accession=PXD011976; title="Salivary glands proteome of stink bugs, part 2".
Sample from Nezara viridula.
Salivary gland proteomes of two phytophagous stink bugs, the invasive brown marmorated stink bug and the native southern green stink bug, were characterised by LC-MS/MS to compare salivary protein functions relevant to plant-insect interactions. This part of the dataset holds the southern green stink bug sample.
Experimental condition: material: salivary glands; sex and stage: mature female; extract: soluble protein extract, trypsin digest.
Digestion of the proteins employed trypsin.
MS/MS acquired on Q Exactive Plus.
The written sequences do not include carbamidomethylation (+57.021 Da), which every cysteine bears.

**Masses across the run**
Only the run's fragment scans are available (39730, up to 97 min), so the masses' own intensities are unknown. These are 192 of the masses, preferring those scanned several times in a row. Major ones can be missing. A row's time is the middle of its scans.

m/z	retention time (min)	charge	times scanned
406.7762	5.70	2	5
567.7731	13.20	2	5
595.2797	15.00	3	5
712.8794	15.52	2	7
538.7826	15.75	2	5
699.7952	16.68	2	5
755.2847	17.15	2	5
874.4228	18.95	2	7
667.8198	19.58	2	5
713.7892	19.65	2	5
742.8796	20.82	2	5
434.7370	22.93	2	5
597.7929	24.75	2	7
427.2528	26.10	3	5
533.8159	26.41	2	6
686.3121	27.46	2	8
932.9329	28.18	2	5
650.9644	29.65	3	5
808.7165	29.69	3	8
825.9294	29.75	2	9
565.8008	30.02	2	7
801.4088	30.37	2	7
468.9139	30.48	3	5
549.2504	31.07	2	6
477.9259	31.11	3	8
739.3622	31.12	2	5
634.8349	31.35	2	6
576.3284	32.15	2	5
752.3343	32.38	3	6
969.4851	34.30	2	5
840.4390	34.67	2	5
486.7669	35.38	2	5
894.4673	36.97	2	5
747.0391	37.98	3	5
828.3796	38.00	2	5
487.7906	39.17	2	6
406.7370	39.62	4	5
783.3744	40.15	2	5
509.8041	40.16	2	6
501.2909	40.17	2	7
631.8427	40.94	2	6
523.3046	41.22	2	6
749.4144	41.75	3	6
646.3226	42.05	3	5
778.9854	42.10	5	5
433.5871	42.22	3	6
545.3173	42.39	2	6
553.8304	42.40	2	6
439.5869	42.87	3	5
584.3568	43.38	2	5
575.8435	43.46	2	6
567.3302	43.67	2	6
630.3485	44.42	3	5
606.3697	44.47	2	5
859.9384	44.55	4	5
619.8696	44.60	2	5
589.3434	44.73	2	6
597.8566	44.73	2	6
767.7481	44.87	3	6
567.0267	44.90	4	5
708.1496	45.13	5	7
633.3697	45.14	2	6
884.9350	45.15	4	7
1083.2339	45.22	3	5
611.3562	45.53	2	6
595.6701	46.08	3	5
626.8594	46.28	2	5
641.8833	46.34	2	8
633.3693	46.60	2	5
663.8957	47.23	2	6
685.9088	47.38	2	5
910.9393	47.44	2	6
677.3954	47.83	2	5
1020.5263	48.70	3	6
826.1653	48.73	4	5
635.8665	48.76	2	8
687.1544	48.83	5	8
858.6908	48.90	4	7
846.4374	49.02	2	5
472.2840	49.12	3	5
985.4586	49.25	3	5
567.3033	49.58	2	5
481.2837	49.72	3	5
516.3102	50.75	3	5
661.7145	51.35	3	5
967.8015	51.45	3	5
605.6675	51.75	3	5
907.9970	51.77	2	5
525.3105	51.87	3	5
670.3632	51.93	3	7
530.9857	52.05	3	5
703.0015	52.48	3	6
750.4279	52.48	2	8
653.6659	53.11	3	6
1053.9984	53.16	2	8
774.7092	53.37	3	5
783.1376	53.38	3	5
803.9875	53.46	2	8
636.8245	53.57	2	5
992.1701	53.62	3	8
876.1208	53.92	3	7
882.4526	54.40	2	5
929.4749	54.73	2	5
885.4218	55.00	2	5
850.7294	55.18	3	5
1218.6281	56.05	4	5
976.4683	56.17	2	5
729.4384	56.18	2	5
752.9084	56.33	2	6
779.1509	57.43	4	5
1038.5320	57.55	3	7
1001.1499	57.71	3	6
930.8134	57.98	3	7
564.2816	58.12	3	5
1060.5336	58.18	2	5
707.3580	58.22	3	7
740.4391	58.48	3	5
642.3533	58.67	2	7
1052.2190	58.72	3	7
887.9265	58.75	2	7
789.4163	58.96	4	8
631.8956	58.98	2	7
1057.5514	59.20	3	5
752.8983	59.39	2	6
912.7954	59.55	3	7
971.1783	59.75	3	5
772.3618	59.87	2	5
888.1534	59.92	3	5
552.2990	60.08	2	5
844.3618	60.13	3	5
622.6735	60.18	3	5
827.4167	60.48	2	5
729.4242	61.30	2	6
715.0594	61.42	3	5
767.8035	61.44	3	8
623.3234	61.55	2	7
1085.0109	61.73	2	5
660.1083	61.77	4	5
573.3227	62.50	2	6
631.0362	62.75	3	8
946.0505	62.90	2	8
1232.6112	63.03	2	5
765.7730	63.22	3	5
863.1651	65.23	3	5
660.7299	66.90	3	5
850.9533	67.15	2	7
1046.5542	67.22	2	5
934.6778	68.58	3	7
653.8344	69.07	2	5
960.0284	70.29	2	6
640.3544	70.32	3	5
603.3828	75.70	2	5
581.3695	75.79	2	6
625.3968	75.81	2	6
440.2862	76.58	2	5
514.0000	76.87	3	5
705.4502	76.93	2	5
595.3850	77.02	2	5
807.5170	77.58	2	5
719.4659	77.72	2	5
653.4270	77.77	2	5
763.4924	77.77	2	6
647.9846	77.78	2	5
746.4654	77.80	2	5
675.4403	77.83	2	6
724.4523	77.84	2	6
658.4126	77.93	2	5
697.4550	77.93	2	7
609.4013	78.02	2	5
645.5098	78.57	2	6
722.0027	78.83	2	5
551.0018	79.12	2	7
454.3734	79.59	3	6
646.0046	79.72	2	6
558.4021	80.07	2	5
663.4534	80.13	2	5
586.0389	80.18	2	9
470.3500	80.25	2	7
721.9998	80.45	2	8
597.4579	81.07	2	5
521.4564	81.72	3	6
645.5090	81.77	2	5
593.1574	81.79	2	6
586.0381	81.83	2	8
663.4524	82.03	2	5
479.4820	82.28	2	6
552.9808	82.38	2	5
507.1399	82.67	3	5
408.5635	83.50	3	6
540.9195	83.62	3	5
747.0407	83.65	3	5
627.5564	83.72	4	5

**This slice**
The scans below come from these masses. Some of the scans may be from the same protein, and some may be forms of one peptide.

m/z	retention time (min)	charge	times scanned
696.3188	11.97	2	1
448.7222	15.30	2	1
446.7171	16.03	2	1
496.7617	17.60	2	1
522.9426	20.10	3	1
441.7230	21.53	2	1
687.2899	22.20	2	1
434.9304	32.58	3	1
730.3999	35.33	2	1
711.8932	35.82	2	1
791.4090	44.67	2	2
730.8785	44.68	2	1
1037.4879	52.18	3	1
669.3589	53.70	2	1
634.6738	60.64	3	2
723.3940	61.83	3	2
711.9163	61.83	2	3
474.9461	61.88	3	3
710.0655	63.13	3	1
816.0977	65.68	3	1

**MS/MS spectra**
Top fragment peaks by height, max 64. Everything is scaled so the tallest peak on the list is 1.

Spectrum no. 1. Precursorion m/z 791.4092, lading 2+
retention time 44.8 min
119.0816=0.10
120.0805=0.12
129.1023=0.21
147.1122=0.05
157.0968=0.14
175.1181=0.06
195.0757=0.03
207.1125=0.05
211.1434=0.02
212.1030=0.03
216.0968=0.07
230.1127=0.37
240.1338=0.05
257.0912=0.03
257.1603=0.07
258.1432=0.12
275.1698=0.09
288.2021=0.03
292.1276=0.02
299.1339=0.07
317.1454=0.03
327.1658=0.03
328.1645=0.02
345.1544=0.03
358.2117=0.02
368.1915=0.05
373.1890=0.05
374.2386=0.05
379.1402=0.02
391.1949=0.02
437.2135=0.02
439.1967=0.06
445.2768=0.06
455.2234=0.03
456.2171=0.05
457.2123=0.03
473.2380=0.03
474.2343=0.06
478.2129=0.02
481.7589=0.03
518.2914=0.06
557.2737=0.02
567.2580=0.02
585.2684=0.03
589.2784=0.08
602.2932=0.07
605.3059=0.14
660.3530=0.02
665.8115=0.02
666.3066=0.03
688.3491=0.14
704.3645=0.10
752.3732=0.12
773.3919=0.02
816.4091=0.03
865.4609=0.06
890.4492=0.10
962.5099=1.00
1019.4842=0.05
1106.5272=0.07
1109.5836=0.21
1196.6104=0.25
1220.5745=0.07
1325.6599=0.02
Assignments: 147.1122 y1 +K | 275.1698 y2 +Q | 374.2386 y3 +V | 445.2768 y4 +A | 605.3059 y5 +C | 752.3732 y6 +F | 865.4609 y7 +L | 962.5099 y8 +P | 481.7589 y8++ | 1109.5836 y9 +F | 1196.6104 y10 +S | 157.0968 b2 +GV | 258.1432 b3 +T | 473.2380 b5 +QS | 257.1603 y2-H2O | 240.1338 b3-H2O | 368.1915 b4-H2O | 455.2234 b5-H2O | 602.2932 b6-H2O | 129.1023 a2 | 211.1434 internal PL | 212.1030 internal TQ-H2O | 216.0968 internal QS | 230.1127 internal TQ | 299.1339 internal TQS-H2O | 317.1454 internal TQS | 358.2117 internal FPL | 379.1402 internal FCA | 478.2129 internal FCAV | 589.2784 internal PLFCA | 688.3491 internal PLFCAV | 120.0805 imm F
ID: GVTQSFPLFCAVQK
Est. probability: 99%
Close rivals: none
Protein: Glycerol-3-phosphate dehydrogenase [NAD(+)] (NEZAVI_LOCUS13055, A0A9P0HMN7)

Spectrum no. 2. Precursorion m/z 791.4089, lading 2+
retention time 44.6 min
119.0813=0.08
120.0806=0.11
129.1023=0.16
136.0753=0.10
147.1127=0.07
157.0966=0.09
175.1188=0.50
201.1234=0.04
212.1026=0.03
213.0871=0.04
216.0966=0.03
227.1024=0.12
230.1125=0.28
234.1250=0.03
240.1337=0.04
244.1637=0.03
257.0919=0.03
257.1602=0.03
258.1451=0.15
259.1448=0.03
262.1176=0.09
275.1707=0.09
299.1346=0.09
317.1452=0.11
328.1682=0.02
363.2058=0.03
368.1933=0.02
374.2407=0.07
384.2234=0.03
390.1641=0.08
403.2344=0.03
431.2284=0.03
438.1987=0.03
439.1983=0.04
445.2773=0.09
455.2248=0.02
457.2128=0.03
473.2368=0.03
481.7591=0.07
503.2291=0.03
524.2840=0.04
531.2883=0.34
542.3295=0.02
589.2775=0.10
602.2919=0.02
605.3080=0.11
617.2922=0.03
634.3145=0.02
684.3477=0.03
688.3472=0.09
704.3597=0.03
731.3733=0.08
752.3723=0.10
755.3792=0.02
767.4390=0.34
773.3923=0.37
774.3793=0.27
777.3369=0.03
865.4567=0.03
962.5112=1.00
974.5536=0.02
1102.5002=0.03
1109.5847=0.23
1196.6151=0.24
The same precursor as scan 1 and at about the same time. Recurring here: that scan's y4, y5, y6, y7, y8, y8++, y9 and y10.
Assignments: 147.1127 y1 +K | 275.1707 y2 +Q | 374.2407 y3 +V | 445.2773 y4 +A | 605.3080 y5 +C | 752.3723 y6 +F | 865.4567 y7 +L | 962.5112 y8 +P | 481.7591 y8++ | 1109.5847 y9 +F | 1196.6151 y10 +S | 157.0966 b2 +GV | 258.1451 b3 +T | 473.2368 b5 +QS | 257.1602 y2-H2O | 704.3597 y12-H2O++ | 240.1337 b3-H2O | 368.1933 b4-H2O | 455.2248 b5-H2O | 602.2919 b6-H2O | 129.1023 a2 | 201.1234 internal VT | 212.1026 internal TQ-H2O | 216.0966 internal QS | 230.1125 internal TQ | 299.1346 internal TQS-H2O | 317.1452 internal TQS | 589.2775 internal PLFCA | 688.3472 internal PLFCAV | 120.0806 imm F
ID: GVTQSFPLFCAVQK
Est. probability: 99%
Close rivals: none
Protein: Glycerol-3-phosphate dehydrogenase [NAD(+)] (NEZAVI_LOCUS13055, A0A9P0HMN7)

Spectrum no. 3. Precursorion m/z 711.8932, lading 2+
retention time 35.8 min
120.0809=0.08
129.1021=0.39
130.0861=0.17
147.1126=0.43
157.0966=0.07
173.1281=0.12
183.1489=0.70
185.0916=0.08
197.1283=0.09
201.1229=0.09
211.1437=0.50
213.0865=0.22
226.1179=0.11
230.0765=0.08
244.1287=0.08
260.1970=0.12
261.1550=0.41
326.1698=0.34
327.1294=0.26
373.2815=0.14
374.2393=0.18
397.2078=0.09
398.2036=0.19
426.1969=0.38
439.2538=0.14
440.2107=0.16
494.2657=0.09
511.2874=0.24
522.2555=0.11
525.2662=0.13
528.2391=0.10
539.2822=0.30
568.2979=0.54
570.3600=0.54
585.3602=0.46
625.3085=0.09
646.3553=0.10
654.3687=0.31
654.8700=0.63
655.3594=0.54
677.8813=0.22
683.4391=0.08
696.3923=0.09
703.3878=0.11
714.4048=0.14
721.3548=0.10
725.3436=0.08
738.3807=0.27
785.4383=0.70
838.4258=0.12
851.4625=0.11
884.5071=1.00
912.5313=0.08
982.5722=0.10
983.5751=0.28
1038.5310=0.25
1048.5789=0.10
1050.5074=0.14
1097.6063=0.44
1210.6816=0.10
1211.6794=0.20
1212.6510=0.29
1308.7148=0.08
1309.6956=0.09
Assignments: 147.1126 y1 +K | 260.1970 y2 +I | 373.2815 y3 +L | 585.3602 y5 +PD | 714.4048 y6 +E | 785.4383 y7 +A | 884.5071 y8 +V | 983.5751 y9 +V | 1097.6063 y10 +N | 1212.6510 y11 +D | 1309.6956 y12 +P | 655.3594 y12++ | 211.1437 b2 +LP | 326.1698 b3 +D | 440.2107 b4 +N | 539.2822 b5 +V | 838.4258 b8 +VAE | 1050.5074 b10 +PD | 129.1021 y1-H2O | 130.0861 y1-NH3 | 696.3923 y6-H2O | 522.2555 b5-NH3 | 183.1489 a2 | 511.2874 a5 | 703.3878 p-NH3++ | 185.0916 internal PD-CO | 213.0865 internal PD | 230.0765 internal DN | 327.1294 internal PDN | 397.2078 internal VAEP | 426.1969 internal PDNV | 439.2538 internal PDLI | 525.2662 internal PDNVV
ID: LPDNVVAEPDLIK
Est. probability: 99%
Close rivals: none
Protein: Glycerol-3-phosphate dehydrogenase [NAD(+)] (NEZAVI_LOCUS13055, A0A9P0HMN7)

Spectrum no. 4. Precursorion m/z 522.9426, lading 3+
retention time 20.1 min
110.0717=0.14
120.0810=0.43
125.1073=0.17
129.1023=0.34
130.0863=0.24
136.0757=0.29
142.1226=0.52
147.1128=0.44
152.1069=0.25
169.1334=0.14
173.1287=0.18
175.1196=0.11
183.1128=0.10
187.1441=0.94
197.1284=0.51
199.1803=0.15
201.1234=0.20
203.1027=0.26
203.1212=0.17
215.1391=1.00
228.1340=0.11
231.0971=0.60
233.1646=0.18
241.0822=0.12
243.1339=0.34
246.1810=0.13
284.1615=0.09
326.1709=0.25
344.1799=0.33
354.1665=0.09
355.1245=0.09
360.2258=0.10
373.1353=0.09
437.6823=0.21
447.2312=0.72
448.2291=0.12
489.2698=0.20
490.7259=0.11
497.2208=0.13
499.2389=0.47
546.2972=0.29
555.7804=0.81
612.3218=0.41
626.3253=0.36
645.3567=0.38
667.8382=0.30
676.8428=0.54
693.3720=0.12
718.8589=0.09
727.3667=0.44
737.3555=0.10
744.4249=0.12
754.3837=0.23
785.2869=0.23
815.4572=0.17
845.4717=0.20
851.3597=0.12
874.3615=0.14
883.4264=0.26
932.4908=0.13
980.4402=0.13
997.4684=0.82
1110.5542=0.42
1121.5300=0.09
Assignments: 147.1128 y1 +K | 246.1810 y2 +V | 360.2258 y3 +N | 489.2698 y4 +E | 626.3253 y5 +H | 754.3837 y6 +Q | 883.4264 y7 +E | 997.4684 y8 +N | 499.2389 y8++ | 1110.5542 y9 +I | 555.7804 y9++ | 612.3218 y10++ +I | 676.8428 y11++ +E | 727.3667 y12++ +T | 215.1391 b2 +LT | 344.1799 b3 +E | 129.1023 y1-H2O | 130.0863 y1-NH3 | 737.3555 y6-NH3 | 980.4402 y8-NH3 | 490.7259 y8-NH3++ | 667.8382 y11-H2O++ | 718.8589 y12-NH3++ | 197.1284 b2-H2O | 326.1709 b3-H2O | 187.1441 a2 | 203.1027 internal TE-CO | 228.1340 internal IN | 231.0971 internal TE | 243.1339 internal EI | 110.0717 imm H
ID: LTEIINEQHENVK
Est. probability: 99%
Close rivals: none
Protein: Glycerol-3-phosphate dehydrogenase [NAD(+)] (NEZAVI_LOCUS13055, A0A9P0HMN7)

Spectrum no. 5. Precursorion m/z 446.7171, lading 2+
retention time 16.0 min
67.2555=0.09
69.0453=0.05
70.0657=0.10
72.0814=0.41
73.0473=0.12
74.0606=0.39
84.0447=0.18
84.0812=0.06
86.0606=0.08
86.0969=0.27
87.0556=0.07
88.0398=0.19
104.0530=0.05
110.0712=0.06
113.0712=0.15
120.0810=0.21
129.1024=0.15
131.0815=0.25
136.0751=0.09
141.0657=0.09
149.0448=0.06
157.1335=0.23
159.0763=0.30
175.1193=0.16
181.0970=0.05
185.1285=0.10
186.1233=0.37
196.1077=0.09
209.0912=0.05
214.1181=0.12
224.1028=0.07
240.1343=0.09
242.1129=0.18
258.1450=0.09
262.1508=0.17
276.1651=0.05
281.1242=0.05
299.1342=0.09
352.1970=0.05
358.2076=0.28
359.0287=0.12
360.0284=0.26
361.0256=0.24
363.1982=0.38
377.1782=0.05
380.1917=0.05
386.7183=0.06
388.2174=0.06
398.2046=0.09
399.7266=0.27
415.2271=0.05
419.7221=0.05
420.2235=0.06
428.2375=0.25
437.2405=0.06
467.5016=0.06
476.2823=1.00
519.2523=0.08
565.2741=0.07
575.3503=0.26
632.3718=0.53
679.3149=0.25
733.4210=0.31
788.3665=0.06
Assignments: 175.1193 y1 +R | 565.2741 y4 +FNE | 679.3149 y5 +N | 214.1181 b2 +NV | 196.1077 b2-H2O | 87.0556 a1 | 186.1233 a2 | 72.0814 imm V | 84.0447 imm E-H2O | 120.0810 imm F
ID: NVNFNER
Est. probability: 30%
Close rivals: none
Protein: Hyaluronan/mRNA-binding protein domain-containing protein (NEZAVI_LOCUS10050, A0A9P0HFK3), if the peptide is right

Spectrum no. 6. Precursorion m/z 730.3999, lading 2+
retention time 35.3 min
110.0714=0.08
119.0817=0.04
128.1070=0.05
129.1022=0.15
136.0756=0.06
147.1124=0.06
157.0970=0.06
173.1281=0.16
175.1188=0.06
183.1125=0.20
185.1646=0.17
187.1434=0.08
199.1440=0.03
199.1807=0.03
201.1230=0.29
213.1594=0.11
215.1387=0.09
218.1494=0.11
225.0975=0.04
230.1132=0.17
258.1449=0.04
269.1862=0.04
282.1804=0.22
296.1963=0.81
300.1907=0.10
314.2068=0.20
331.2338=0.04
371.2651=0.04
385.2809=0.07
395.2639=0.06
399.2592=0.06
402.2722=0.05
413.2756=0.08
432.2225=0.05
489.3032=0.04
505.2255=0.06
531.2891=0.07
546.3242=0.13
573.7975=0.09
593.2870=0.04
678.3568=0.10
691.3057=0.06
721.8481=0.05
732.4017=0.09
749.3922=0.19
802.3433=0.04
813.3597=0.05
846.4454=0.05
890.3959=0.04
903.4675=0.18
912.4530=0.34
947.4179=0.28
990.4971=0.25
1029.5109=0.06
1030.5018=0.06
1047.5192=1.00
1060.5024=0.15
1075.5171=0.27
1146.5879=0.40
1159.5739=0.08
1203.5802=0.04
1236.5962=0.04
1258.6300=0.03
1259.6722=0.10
Assignments: 147.1124 y1 +K | 218.1494 y2 +A | 331.2338 y3 +I | 402.2722 y4 +A | 489.3032 y5 +S | 546.3242 y6 +G | 732.4017 y7 +W | 846.4454 y8 +N | 903.4675 y9 +G | 990.4971 y10 +S | 1047.5192 y11 +G | 1146.5879 y12 +V | 573.7975 y12++ | 1259.6722 y13 +I | 201.1230 b2 +VT | 314.2068 b3 +I | 413.2756 b4 +V | 129.1022 y1-H2O | 1029.5109 y11-H2O | 1030.5018 y11-NH3 | 183.1125 b2-H2O | 296.1963 b3-H2O | 395.2639 b4-H2O | 173.1281 a2 | 385.2809 a4 | 157.0970 internal VG | 185.1646 internal IV-CO | 187.1434 internal TI-CO | 213.1594 internal IV | 215.1387 internal TI
ID: VTIVGSGNWGSAIAK
Est. probability: 99%
Close rivals: none
Protein: Glycerol-3-phosphate dehydrogenase [NAD(+)] (NEZAVI_LOCUS13055, A0A9P0HMN7)

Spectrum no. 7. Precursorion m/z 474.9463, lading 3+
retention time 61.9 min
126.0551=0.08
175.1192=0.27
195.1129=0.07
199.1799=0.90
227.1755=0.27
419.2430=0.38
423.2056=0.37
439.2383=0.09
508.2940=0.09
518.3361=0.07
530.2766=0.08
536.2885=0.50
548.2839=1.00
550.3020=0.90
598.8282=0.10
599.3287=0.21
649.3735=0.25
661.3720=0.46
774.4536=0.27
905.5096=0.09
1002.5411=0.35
Assignments: 175.1192 y1 +R | 419.2430 y3 +ML | 548.2839 y4 +E | 661.3720 y5 +I | 774.4536 y6 +L | 1002.5411 y8 +PM | 550.3020 y9++ +P | 598.8282 y10++ +P | 227.1755 b2 +II | 518.3361 b5 +PPP | 649.3735 b6 +M | 530.2766 y4-H2O | 199.1799 a2 | 195.1129 internal PP | 423.2056 internal PPPM | 439.2383 internal PPML | 536.2885 internal PPPML
ID: IIPPPMLIEMLR
Est. probability: 99%
Close rivals: none
Protein: Glycerol-3-phosphate dehydrogenase [NAD(+)] (NEZAVI_LOCUS13055, A0A9P0HMN7)

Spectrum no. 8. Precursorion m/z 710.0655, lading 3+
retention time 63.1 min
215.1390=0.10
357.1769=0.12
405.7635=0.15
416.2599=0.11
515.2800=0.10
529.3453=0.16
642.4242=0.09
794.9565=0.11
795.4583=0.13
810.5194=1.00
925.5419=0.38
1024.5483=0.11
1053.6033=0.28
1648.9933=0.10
Assignments: 416.2599 y3 +LQR | 529.3453 y4 +I | 642.4242 y5 +L | 810.5194 y7 +PA | 405.7635 y7++ | 925.5419 y8 +D | 1053.6033 y9 +Q | 215.1390 a2 | 357.1769 internal IQD
ID: EIFNTFPIIQDPALILQR
Est. probability: 90%
Close rivals: none
Protein: Tudor domain-containing protein 7 (NEZAVI_LOCUS15282, A0A9P0HTP4)

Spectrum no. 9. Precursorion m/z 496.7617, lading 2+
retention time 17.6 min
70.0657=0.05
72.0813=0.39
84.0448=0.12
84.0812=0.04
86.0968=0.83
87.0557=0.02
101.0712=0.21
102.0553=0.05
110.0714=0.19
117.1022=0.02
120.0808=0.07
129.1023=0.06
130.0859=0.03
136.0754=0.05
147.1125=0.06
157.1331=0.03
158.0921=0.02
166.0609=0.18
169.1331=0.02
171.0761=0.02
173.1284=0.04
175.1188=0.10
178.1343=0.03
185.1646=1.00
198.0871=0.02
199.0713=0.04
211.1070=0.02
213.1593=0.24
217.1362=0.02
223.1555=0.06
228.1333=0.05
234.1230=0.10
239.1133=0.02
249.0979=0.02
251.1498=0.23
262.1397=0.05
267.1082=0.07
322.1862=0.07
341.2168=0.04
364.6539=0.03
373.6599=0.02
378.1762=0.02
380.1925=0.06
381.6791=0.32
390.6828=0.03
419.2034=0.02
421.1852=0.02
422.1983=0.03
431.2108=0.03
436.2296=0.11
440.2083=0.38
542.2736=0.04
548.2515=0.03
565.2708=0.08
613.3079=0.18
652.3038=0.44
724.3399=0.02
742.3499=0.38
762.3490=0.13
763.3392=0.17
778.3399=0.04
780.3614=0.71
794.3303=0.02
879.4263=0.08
Assignments: 175.1188 y1 +R | 322.1862 y2 +F | 436.2296 y3 +N | 565.2708 y4 +E | 652.3038 y5 +S | 780.3614 y6 +Q | 390.6828 y6++ | 879.4263 y7 +V | 213.1593 b2 +LV | 341.2168 b3 +Q | 158.0921 y1-NH3 | 419.2034 y3-NH3 | 762.3490 y6-H2O | 763.3392 y6-NH3 | 381.6791 y6-H2O++ | 431.2108 y7-H2O++ | 185.1646 a2 | 228.1333 internal VQ | 72.0813 imm V | 84.0448 imm E-H2O | 86.0968 imm L/I | 87.0557 imm N | 101.0712 imm Q | 102.0553 imm E | 120.0808 imm F
ID: LVQSENFR
Est. probability: 99%
Close rivals: none
Protein: Glycerol-3-phosphate dehydrogenase [NAD(+)] (NEZAVI_LOCUS13055, A0A9P0HMN7)
Probably mixed in: IHEAFYGR, 2+, precursor 496.75. Ions: 251.1498 b2 | 380.1925 b3 | 542.2736 y4 | 613.3079 y5 | 742.3499 y6

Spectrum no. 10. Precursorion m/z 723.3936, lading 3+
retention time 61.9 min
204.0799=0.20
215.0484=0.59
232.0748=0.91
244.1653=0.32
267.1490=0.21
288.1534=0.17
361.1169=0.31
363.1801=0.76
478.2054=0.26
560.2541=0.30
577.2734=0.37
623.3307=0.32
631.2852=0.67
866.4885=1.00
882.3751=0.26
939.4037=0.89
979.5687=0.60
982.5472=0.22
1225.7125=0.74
Assignments: 244.1653 y2 +PK | 866.4885 y7 | 979.5687 y8 +L | 1225.7125 y10 +FV | 232.0748 b2 +AC | 361.1169 b3 +E | 204.0799 a2 | 363.1801 internal PHQ | 623.3307 internal PHQFI
ID: ACEAADILVFVLPHQFIPK
Est. probability: 90%
Close rivals: none
Protein: Glycerol-3-phosphate dehydrogenase [NAD(+)] (NEZAVI_LOCUS13055, A0A9P0HMN7)

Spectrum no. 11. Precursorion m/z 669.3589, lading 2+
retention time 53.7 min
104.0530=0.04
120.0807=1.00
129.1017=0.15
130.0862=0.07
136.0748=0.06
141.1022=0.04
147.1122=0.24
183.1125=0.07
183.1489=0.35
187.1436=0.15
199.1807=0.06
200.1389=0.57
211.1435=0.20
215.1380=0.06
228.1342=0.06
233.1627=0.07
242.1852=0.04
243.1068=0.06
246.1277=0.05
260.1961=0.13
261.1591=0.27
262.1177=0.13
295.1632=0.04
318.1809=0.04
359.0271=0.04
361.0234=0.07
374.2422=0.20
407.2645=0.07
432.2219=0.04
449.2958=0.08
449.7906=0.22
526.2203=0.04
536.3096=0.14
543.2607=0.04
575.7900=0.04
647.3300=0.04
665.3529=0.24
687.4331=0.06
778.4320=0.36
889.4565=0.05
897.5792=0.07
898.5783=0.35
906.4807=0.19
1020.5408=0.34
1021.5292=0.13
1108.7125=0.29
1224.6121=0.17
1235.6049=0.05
Assignments: 147.1122 y1 +K | 260.1961 y2 +L | 407.2645 y3 +F | 536.3096 y4 +E | 665.3529 y5 +E | 778.4320 y6 +L | 906.4807 y7 +Q | 1020.5408 y8 +N | 1224.6121 y10 +GF | 318.1809 b3 +LGF | 432.2219 b4 +N | 129.1017 y1-H2O | 130.0862 y1-NH3 | 242.1852 y2-H2O | 647.3300 y5-H2O | 889.4565 y7-NH3 | 575.7900 y9-NH3++ | 543.2607 b5-NH3 | 233.1627 internal FL-CO | 243.1068 internal NQ | 261.1591 internal FL | 262.1177 internal FN | 120.0807 imm F
ID: LGFNQLEEFLK
Est. probability: 99%
Close rivals: none
Protein: Tudor domain-containing protein 7 (NEZAVI_LOCUS15282, A0A9P0HTP4)

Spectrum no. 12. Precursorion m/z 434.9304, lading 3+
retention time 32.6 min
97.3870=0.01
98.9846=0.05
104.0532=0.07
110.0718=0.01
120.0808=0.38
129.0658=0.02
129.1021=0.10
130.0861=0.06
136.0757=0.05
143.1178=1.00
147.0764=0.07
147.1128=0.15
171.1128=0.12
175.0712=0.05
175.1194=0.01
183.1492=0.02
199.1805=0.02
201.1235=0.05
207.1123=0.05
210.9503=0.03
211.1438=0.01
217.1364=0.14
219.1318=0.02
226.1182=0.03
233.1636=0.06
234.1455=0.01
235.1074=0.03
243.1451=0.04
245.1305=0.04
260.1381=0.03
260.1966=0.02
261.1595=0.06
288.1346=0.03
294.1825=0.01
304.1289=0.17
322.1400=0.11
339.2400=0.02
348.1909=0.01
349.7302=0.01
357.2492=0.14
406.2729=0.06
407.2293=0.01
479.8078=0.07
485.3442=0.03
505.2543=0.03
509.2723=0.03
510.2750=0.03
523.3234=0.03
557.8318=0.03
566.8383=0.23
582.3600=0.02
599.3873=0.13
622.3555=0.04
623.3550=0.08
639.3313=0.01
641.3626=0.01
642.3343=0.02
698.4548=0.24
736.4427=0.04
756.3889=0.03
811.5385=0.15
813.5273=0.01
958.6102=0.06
Assignments: 147.1128 y1 +K | 260.1966 y2 +I | 357.2492 y3 +P | 485.3442 y4 +K | 599.3873 y5 +N | 698.4548 y6 +V | 349.7302 y6++ | 811.5385 y7 +L | 406.2729 y7++ | 958.6102 y8 +F | 479.8078 y8++ | 523.3234 y9++ +S | 566.8383 y10++ +S | 171.1128 b2 +GI | 129.1021 y1-H2O | 130.0861 y1-NH3 | 339.2400 y3-H2O | 582.3600 y5-NH3 | 557.8318 y10-H2O++ | 143.1178 a2 | 147.0764 internal SS-CO | 175.0712 internal SS | 183.1492 internal PI-CO | 201.1235 internal IS | 207.1123 internal SF-CO | 211.1438 internal PI | 233.1636 internal FL-CO | 235.1074 internal SF | 243.1451 internal NK | 261.1595 internal FL | 304.1289 internal SSF-H2O | 322.1400 internal SSF | 348.1909 internal SFL | 120.0808 imm F
ID: GISSFLVNKPIK
Est. probability: 99%
Close rivals: none
Protein: Short-chain specific acyl-CoA dehydrogenase, mitochondrial (NEZAVI_LOCUS3632, A0A9P0H2L5)

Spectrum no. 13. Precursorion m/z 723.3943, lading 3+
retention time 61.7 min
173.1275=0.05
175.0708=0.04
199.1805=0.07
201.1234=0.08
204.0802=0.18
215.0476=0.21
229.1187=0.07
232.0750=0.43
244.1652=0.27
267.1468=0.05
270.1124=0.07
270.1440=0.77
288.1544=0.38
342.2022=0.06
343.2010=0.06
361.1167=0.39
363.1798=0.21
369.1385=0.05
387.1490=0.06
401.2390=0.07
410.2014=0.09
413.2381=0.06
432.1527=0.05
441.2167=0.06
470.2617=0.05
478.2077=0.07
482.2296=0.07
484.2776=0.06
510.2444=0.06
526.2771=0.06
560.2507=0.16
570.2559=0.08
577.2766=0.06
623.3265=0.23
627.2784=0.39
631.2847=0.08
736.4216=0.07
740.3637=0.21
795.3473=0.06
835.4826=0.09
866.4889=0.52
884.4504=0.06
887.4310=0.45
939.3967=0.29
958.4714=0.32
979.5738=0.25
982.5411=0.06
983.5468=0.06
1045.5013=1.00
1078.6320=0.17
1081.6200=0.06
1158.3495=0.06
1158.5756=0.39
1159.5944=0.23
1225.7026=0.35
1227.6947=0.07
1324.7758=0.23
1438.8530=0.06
The same precursor as scan 10 and at about the same time. Shared peaks include scan 10's b2, b3, y2, y7, y8 and y10.
Assignments: 244.1652 y2 +PK | 866.4889 y7 | 979.5738 y8 +L | 1078.6320 y9 +V | 1225.7026 y10 +F | 1324.7758 y11 +V | 232.0750 b2 +AC | 361.1167 b3 +E | 432.1527 b4 +A | 204.0802 a2 | 342.2022 internal DIL | 363.1798 internal PHQ | 387.1490 internal EAAD | 413.2381 internal ADIL | 510.2444 internal PHQF | 526.2771 internal HQFI | 623.3265 internal PHQFI
ID: ACEAADILVFVLPHQFIPK
Est. probability: 98%
Close rivals: none
Protein: Glycerol-3-phosphate dehydrogenase [NAD(+)] (NEZAVI_LOCUS13055, A0A9P0HMN7)

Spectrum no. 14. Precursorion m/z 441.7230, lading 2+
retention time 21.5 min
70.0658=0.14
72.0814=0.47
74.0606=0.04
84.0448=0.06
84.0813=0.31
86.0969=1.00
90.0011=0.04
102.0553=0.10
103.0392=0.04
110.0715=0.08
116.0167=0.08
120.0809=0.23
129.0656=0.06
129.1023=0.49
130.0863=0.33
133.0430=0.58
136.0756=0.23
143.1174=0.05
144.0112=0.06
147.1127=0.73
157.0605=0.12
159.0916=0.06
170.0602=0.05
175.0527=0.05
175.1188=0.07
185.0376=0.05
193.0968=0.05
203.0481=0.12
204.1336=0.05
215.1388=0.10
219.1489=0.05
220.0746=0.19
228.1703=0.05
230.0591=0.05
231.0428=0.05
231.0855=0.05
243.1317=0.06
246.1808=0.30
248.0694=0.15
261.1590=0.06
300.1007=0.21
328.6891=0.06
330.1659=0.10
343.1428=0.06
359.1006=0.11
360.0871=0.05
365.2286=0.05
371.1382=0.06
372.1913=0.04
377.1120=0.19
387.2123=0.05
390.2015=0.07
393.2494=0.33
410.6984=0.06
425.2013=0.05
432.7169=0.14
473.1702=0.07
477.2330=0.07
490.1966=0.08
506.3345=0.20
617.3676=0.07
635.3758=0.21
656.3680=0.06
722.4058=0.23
Assignments: 147.1127 y1 +K | 246.1808 y2 +V | 393.2494 y3 +F | 506.3345 y4 +I | 635.3758 y5 +E | 722.4058 y6 +S | 248.0694 b2 +CS | 377.1120 b3 +E | 490.1966 b4 +I | 129.1023 y1-H2O | 130.0863 y1-NH3 | 228.1703 y2-H2O | 617.3676 y5-H2O | 230.0591 b2-H2O | 359.1006 b3-H2O | 133.0430 a1 | 220.0746 a2 | 432.7169 p-H2O++ | 215.1388 internal EI-CO | 243.1317 internal EI | 261.1590 internal IF | 330.1659 internal SEI | 372.1913 internal EIF-H2O | 390.2015 internal EIF | 477.2330 internal SEIF | 72.0814 imm V | 84.0448 imm E-H2O | 84.0813 imm K-NH3 | 86.0969 imm L/I | 102.0553 imm E | 120.0809 imm F
ID: CSEIFVK
Est. probability: 99%
Close rivals: none
Protein: Glycerol-3-phosphate dehydrogenase [NAD(+)] (NEZAVI_LOCUS13055, A0A9P0HMN7)

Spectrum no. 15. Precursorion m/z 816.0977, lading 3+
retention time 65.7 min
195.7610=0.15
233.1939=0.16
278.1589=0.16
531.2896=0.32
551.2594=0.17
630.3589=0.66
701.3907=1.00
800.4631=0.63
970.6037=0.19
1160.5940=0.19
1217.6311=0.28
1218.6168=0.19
Assignments: 531.2896 y4 | 630.3589 y5 +V | 701.3907 y6 +A | 800.4631 y7 +V | 1217.6311 y11
ID: EAPDYLLTNIVGSCLVAVVEQR
Est. probability: 90%
Close rivals: none
Protein: Tudor domain-containing protein 7 (NEZAVI_LOCUS15282, A0A9P0HTP4)

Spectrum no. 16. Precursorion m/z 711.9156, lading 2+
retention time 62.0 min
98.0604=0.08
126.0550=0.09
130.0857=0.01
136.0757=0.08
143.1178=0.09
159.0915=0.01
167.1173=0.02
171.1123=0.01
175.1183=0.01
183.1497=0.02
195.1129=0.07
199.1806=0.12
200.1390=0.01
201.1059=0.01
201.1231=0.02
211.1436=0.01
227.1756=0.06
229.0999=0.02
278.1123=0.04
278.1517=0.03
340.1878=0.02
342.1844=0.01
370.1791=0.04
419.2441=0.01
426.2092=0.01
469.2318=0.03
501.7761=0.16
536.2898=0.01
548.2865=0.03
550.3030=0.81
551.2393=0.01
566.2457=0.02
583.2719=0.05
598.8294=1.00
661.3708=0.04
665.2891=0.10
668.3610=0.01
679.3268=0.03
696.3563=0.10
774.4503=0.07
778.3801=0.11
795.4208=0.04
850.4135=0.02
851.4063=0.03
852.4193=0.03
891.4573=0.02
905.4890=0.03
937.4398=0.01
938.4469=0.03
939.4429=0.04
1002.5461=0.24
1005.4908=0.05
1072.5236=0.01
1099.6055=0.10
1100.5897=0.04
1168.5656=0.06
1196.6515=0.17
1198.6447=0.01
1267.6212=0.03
The same neutral mass as scan 7, at another charge and at about the same time. Recurring here: scan 7's y1, y3, y4, y5, y6, y8, y9++ and y10++.
Assignments: 175.1183 y1 +R | 419.2441 y3 +ML | 548.2865 y4 +E | 661.3708 y5 +I | 774.4503 y6 +L | 905.4890 y7 +M | 1002.5461 y8 +P | 501.7761 y8++ | 1099.6055 y9 +P | 550.3030 y9++ | 1196.6515 y10 +P | 598.8294 y10++ | 227.1756 b2 +II | 199.1806 a2 | 167.1173 internal PP-CO | 183.1497 internal IP-CO | 195.1129 internal PP | 201.1059 internal PM-CO | 211.1436 internal IP | 229.0999 internal PM | 342.1844 internal PML | 536.2898 internal PPPML
ID: IIPPPMLIEMLR
Est. probability: 99%
Close rivals: none
Protein: Glycerol-3-phosphate dehydrogenase [NAD(+)] (NEZAVI_LOCUS13055, A0A9P0HMN7)

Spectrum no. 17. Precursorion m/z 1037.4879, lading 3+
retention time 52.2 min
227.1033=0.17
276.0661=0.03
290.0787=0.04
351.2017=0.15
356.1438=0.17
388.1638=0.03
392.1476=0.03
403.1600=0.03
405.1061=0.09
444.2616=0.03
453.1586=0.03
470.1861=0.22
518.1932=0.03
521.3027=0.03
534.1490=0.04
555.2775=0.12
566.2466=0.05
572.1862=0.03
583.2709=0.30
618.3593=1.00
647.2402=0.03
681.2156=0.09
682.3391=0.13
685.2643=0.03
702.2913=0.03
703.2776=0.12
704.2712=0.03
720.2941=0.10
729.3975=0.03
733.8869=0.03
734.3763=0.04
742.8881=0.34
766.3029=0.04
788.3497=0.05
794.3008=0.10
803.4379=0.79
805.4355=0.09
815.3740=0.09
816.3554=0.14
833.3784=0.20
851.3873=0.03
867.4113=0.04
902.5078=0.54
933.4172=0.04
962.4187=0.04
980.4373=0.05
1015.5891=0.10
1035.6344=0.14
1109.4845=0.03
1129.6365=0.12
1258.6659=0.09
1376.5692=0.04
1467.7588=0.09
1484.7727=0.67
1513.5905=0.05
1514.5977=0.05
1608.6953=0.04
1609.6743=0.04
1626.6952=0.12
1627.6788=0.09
Assignments: 351.2017 y3 +GFK | 521.3027 y5 +GL | 618.3593 y6 +P | 803.4379 y8 +GQ | 902.5078 y9 +V | 1015.5891 y10 +L | 1129.6365 y11 +N | 1258.6659 y12 +E | 1484.7727 y14 +PE | 742.8881 y14++ | 720.2941 b7 | 833.3784 b8 +I | 980.4373 b9 +F | 1109.4845 b10 +E | 1513.5905 b13 +DCE | 729.3975 y7-NH3 | 1467.7588 y14-NH3 | 733.8869 y14-H2O++ | 734.3763 y14-NH3++ | 702.2913 b7-H2O | 703.2776 b7-NH3 | 815.3740 b8-H2O | 816.3554 b8-NH3 | 227.1033 internal PE | 276.0661 internal DC | 290.0787 internal CE | 356.1438 internal PEE | 388.1638 internal CNL | 403.1600 internal CEI | 405.1061 internal EDC | 470.1861 internal PEEN | 518.1932 internal DCEI | 534.1490 internal EDCE | 583.2709 internal PEENL | 682.3391 internal PEENLV | 1514.5977 b13 13C
ID: GSSTCNLIFEDCEIPEENLVGQPGLGFK
Est. probability: 99%
Close rivals: none
Protein: Short-chain specific acyl-CoA dehydrogenase, mitochondrial (NEZAVI_LOCUS3632, A0A9P0H2L5)

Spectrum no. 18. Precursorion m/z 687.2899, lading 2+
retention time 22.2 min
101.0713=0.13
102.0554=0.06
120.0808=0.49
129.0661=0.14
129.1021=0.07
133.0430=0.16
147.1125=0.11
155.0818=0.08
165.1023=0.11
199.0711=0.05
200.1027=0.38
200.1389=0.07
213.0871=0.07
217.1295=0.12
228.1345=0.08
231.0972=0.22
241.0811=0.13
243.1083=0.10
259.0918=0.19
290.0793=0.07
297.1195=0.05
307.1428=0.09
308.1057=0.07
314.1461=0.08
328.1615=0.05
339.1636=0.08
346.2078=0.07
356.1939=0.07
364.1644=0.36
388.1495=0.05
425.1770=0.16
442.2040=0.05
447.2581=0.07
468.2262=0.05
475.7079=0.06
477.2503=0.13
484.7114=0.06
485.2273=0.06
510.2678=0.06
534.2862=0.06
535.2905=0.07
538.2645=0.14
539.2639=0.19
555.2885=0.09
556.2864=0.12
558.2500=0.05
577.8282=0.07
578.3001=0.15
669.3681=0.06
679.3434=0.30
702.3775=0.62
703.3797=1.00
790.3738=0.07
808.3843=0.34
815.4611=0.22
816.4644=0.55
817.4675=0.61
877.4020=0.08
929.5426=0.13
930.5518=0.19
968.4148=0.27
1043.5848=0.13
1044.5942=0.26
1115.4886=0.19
Assignments: 147.1125 y1 +K | 307.1428 y2 +C | 364.1644 y3 +G | 477.2503 y4 +I | 578.3001 y5 +T | 679.3434 y6 +T | 808.3843 y7 +E | 968.4148 y8 +C | 484.7114 y8++ | 1115.4886 y9 +F | 558.2500 y9++ | 259.0918 b2 +EE | 129.1021 y1-H2O | 790.3738 y7-H2O | 475.7079 y8-H2O++ | 241.0811 b2-H2O | 388.1495 b3-H2O | 102.0554 a1 | 231.0972 a2 | 120.0808 imm F | 133.0430 imm C(cam)
ID: EEFCETTIGCK
Est. probability: 99%
Close rivals: none
Protein: Glycerol-3-phosphate dehydrogenase [NAD(+)] (NEZAVI_LOCUS13055, A0A9P0HMN7)

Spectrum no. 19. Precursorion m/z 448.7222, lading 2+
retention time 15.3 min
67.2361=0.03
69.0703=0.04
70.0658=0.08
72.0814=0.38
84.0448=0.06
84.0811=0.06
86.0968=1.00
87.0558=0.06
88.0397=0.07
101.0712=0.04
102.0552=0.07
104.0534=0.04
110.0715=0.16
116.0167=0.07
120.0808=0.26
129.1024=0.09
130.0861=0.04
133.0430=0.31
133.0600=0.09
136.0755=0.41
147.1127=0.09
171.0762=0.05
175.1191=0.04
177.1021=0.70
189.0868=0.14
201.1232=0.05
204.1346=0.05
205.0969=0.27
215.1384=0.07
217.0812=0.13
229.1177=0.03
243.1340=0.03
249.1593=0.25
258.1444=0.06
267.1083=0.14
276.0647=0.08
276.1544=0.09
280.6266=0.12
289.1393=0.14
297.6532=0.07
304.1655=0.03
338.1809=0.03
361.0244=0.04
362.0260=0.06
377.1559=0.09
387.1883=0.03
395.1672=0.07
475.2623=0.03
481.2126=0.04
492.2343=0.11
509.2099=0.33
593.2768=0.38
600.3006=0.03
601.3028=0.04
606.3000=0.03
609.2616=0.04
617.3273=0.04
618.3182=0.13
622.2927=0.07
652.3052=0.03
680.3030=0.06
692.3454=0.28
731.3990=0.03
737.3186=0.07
Assignments: 147.1127 y1 +K | 276.1544 y2 +E | 492.2343 y4 +SE | 593.2768 y5 +T | 692.3454 y6 +V | 205.0969 b2 +GF | 304.1655 b3 +V | 129.1024 y1-H2O | 130.0861 y1-NH3 | 258.1444 y2-H2O | 387.1883 y3-H2O | 177.1021 a2 | 72.0814 imm V | 84.0448 imm E-H2O | 84.0811 imm K-NH3 | 102.0552 imm E | 120.0808 imm F
ID: GFVTSEEK
Est. probability: 99%
Close rivals: none
Protein: Glycerol-3-phosphate dehydrogenase [NAD(+)] (NEZAVI_LOCUS13055, A0A9P0HMN7)

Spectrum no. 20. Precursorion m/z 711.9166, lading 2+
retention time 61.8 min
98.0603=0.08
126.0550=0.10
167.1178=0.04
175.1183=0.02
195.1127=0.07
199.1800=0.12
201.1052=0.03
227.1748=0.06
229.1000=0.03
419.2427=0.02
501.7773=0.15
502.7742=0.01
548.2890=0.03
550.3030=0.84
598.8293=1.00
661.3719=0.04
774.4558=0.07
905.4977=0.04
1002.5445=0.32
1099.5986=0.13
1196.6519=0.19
The same neutral mass as scan 7, in a different charge state and at about the same time. The peaks in common include that scan's y1, y3, y4, y5, y6, y8, y9++ and y10++.
Assignments: 175.1183 y1 +R | 419.2427 y3 +ML | 548.2890 y4 +E | 661.3719 y5 +I | 774.4558 y6 +L | 905.4977 y7 +M | 1002.5445 y8 +P | 501.7773 y8++ | 1099.5986 y9 +P | 550.3030 y9++ | 1196.6519 y10 +P | 598.8293 y10++ | 227.1748 b2 +II | 199.1800 a2 | 167.1178 internal PP-CO | 195.1127 internal PP | 201.1052 internal PM-CO | 229.1000 internal PM
ID: IIPPPMLIEMLR
Est. probability: 99%
Close rivals: none
Protein: Glycerol-3-phosphate dehydrogenase [NAD(+)] (NEZAVI_LOCUS13055, A0A9P0HMN7)

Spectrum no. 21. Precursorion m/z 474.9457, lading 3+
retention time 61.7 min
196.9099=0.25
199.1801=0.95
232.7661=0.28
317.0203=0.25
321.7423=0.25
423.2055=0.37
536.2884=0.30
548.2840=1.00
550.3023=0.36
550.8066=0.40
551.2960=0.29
Assignments: 548.2840 y4 | 550.3023 y9++ | 199.1801 a2 | 423.2055 internal PPPM | 536.2884 internal PPPML | 550.8066 y9++ 13C
ID: IIPPPMLIEMLR
Est. probability: 60%
Close rivals: none
Protein: Glycerol-3-phosphate dehydrogenase [NAD(+)] (NEZAVI_LOCUS13055, A0A9P0HMN7), if the peptide is right

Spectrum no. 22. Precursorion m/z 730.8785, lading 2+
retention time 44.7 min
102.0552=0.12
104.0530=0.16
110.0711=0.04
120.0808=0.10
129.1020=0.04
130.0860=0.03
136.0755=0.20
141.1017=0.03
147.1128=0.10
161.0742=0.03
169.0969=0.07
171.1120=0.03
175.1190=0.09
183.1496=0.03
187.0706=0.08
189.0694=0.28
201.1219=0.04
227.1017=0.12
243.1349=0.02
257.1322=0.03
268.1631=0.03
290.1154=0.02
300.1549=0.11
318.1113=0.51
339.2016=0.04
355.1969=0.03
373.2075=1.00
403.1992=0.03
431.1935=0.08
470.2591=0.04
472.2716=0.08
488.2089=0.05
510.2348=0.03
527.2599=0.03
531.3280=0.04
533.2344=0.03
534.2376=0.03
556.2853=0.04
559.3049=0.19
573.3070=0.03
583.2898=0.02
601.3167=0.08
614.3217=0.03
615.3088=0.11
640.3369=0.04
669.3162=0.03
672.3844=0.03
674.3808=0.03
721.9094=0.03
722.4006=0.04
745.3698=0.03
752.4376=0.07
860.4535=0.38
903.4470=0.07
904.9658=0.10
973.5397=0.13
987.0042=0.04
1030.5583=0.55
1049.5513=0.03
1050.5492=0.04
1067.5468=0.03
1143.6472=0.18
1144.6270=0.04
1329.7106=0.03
Assignments: 147.1128 y1 +K | 373.2075 y3 +PE | 472.2716 y4 +V | 559.3049 y5 +S | 672.3844 y6 +I | 860.4535 y8 +MG | 973.5397 y9 +L | 1030.5583 y10 +G | 1143.6472 y11 +L | 1329.7106 y13 +GE | 189.0694 b2 +MG | 318.1113 b3 +E | 431.1935 b4 +L | 488.2089 b5 +G | 129.1020 y1-H2O | 130.0860 y1-NH3 | 355.1969 y3-H2O | 583.2898 b6-H2O | 161.0742 a2 | 290.1154 a3 | 403.1992 a4 | 171.1120 internal LG | 187.0706 internal GE | 201.1219 internal IS | 227.1017 internal PE | 243.1349 internal EL | 300.1549 internal GEL | 102.0552 imm E | 104.0530 imm M
ID: MGELGLMGISVPEK
Est. probability: 99%
Close rivals: none
Protein: Short-chain specific acyl-CoA dehydrogenase, mitochondrial (NEZAVI_LOCUS3632, A0A9P0H2L5)

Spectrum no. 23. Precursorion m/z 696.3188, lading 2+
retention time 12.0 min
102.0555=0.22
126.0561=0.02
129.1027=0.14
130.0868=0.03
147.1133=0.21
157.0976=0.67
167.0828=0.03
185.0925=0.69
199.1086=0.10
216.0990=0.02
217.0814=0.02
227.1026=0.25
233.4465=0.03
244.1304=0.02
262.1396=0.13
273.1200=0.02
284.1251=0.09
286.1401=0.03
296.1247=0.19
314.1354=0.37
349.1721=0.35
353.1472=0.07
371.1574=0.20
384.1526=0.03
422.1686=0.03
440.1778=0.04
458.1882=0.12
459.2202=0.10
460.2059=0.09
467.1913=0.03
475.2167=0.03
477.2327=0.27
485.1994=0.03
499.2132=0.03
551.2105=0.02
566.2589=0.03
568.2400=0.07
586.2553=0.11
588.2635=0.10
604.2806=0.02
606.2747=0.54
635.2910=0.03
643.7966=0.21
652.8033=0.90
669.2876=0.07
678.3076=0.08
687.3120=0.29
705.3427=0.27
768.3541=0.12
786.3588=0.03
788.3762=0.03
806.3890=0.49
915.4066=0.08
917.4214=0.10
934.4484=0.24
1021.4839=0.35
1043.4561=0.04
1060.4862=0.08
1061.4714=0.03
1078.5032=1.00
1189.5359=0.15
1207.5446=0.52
Assignments: 147.1133 y1 +K | 262.1396 y2 +D | 349.1721 y3 +S | 477.2327 y4 +Q | 606.2747 y5 +E | 705.3427 y6 +V | 806.3890 y7 +T | 934.4484 y8 +Q | 1021.4839 y9 +S | 1078.5032 y10 +G | 1207.5446 y11 +E | 604.2806 y11++ | 652.8033 y12++ +P | 185.0925 b2 +SP | 314.1354 b3 +E | 371.1574 b4 +G | 458.1882 b5 +S | 786.3588 b8 +QTV | 915.4066 b9 +E | 1043.4561 b10 +Q | 129.1027 y1-H2O | 130.0868 y1-NH3 | 244.1304 y2-H2O | 459.2202 y4-H2O | 460.2059 y4-NH3 | 588.2635 y5-H2O | 788.3762 y7-H2O | 917.4214 y8-NH3 | 1060.4862 y10-H2O | 1061.4714 y10-NH3 | 1189.5359 y11-H2O | 643.7966 y12-H2O++ | 167.0828 b2-H2O | 296.1247 b3-H2O | 353.1472 b4-H2O | 440.1778 b5-H2O | 568.2400 b6-H2O | 669.2876 b7-H2O | 768.3541 b8-H2O | 157.0976 a2 | 286.1401 a3 | 687.3120 p-H2O++ | 199.1086 internal PE-CO | 216.0990 internal SQ | 227.1026 internal PE | 273.1200 internal GSQ | 284.1251 internal PEG | 499.2132 internal PEGSQ | 102.0555 imm E
ID: SPEGSQTVEQSDK
Est. probability: 99%
Close rivals: none
Protein: Hyaluronan/mRNA-binding protein domain-containing protein (NEZAVI_LOCUS10050, A0A9P0HFK3)

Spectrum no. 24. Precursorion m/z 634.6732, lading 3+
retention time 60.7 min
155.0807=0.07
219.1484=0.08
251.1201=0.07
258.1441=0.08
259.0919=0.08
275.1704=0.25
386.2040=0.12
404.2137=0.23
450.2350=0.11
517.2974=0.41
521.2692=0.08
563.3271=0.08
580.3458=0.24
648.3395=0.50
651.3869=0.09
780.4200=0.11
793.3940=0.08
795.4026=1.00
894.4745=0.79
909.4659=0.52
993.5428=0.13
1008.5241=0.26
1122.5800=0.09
Assignments: 275.1704 y2 +QK | 404.2137 y3 +E | 517.2974 y4 +L | 648.3395 y5 +M | 795.4026 y6 +F | 894.4745 y7 +V | 993.5428 y8 +V | 1122.5800 y9 +E | 580.3458 b6 | 651.3869 b7 +A | 780.4200 b8 +E | 909.4659 b9 +E | 1008.5241 b10 +V | 258.1441 y2-NH3 | 386.2040 y3-H2O | 563.3271 b6-NH3 | 155.0807 internal GP | 259.0919 internal EE
ID: LQGPLAAEEVVFMLEQK
Est. probability: 99%
Close rivals: none
Protein: Glycerol-3-phosphate dehydrogenase [NAD(+)] (NEZAVI_LOCUS13055, A0A9P0HMN7)

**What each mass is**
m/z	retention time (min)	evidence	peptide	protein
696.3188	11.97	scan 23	SPEGSQTVEQSDK	Hyaluronan/mRNA-binding protein domain-containing protein (A0A9P0HFK3)
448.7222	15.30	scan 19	GFVTSEEK	Glycerol-3-phosphate dehydrogenase [NAD(+)] (A0A9P0HMN7)
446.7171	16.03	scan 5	NVNFNER (only a guess)	Hyaluronan/mRNA-binding protein domain-containing protein (A0A9P0HFK3), if the peptide is right
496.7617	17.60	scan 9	LVQSENFR	Glycerol-3-phosphate dehydrogenase [NAD(+)] (A0A9P0HMN7)
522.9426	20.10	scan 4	LTEIINEQHENVK	Glycerol-3-phosphate dehydrogenase [NAD(+)] (A0A9P0HMN7)
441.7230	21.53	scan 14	CSEIFVK	Glycerol-3-phosphate dehydrogenase [NAD(+)] (A0A9P0HMN7)
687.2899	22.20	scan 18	EEFCETTIGCK	Glycerol-3-phosphate dehydrogenase [NAD(+)] (A0A9P0HMN7)
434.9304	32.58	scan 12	GISSFLVNKPIK	Short-chain specific acyl-CoA dehydrogenase, mitochondrial (A0A9P0H2L5)
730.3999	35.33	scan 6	VTIVGSGNWGSAIAK	Glycerol-3-phosphate dehydrogenase [NAD(+)] (A0A9P0HMN7)
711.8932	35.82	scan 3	LPDNVVAEPDLIK	Glycerol-3-phosphate dehydrogenase [NAD(+)] (A0A9P0HMN7)
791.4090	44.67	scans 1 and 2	GVTQSFPLFCAVQK	Glycerol-3-phosphate dehydrogenase [NAD(+)] (A0A9P0HMN7)
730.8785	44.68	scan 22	MGELGLMGISVPEK	Short-chain specific acyl-CoA dehydrogenase, mitochondrial (A0A9P0H2L5)
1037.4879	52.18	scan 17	GSSTCNLIFEDCEIPEENLVGQPGLGFK	Short-chain specific acyl-CoA dehydrogenase, mitochondrial (A0A9P0H2L5)
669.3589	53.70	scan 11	LGFNQLEEFLK	Tudor domain-containing protein 7 (A0A9P0HTP4)
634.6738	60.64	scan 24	LQGPLAAEEVVFMLEQK	Glycerol-3-phosphate dehydrogenase [NAD(+)] (A0A9P0HMN7)
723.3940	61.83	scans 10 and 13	ACEAADILVFVLPHQFIPK	Glycerol-3-phosphate dehydrogenase [NAD(+)] (A0A9P0HMN7)
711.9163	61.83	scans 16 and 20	IIPPPMLIEMLR	Glycerol-3-phosphate dehydrogenase [NAD(+)] (A0A9P0HMN7)
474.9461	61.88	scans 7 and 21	IIPPPMLIEMLR	Glycerol-3-phosphate dehydrogenase [NAD(+)] (A0A9P0HMN7)
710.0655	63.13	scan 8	EIFNTFPIIQDPALILQR	Tudor domain-containing protein 7 (A0A9P0HTP4)
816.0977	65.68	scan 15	EAPDYLLTNIVGSCLVAVVEQR	Tudor domain-containing protein 7 (A0A9P0HTP4)

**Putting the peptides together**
- Scans 1, 2, 3, 4, 6, 7, 9, 10, 13, 14, 16, 18, 19, 20 and 24: 11 peptides of Glycerol-3-phosphate dehydrogenase [NAD(+)] (NEZAVI_LOCUS13055, A0A9P0HMN7). These scans cover residues 9-23, 53-65, 72-103, 124-131, 163-173, 184-191, 276-282, 300-330 and 335-346 of its 370 residues. Scan 21 may belong here too.
- Scans 8, 11 and 15: 3 peptides of Tudor domain-containing protein 7 (NEZAVI_LOCUS15282, A0A9P0HTP4). These scans cover residues 48-58, 405-422 and 628-649 of its 1122 residues.
- Scans 12, 17 and 22: 3 peptides of Short-chain specific acyl-CoA dehydrogenase, mitochondrial (NEZAVI_LOCUS3632, A0A9P0H2L5). These scans cover residues 68-81, 203-214 and 229-256 of its 406 residues.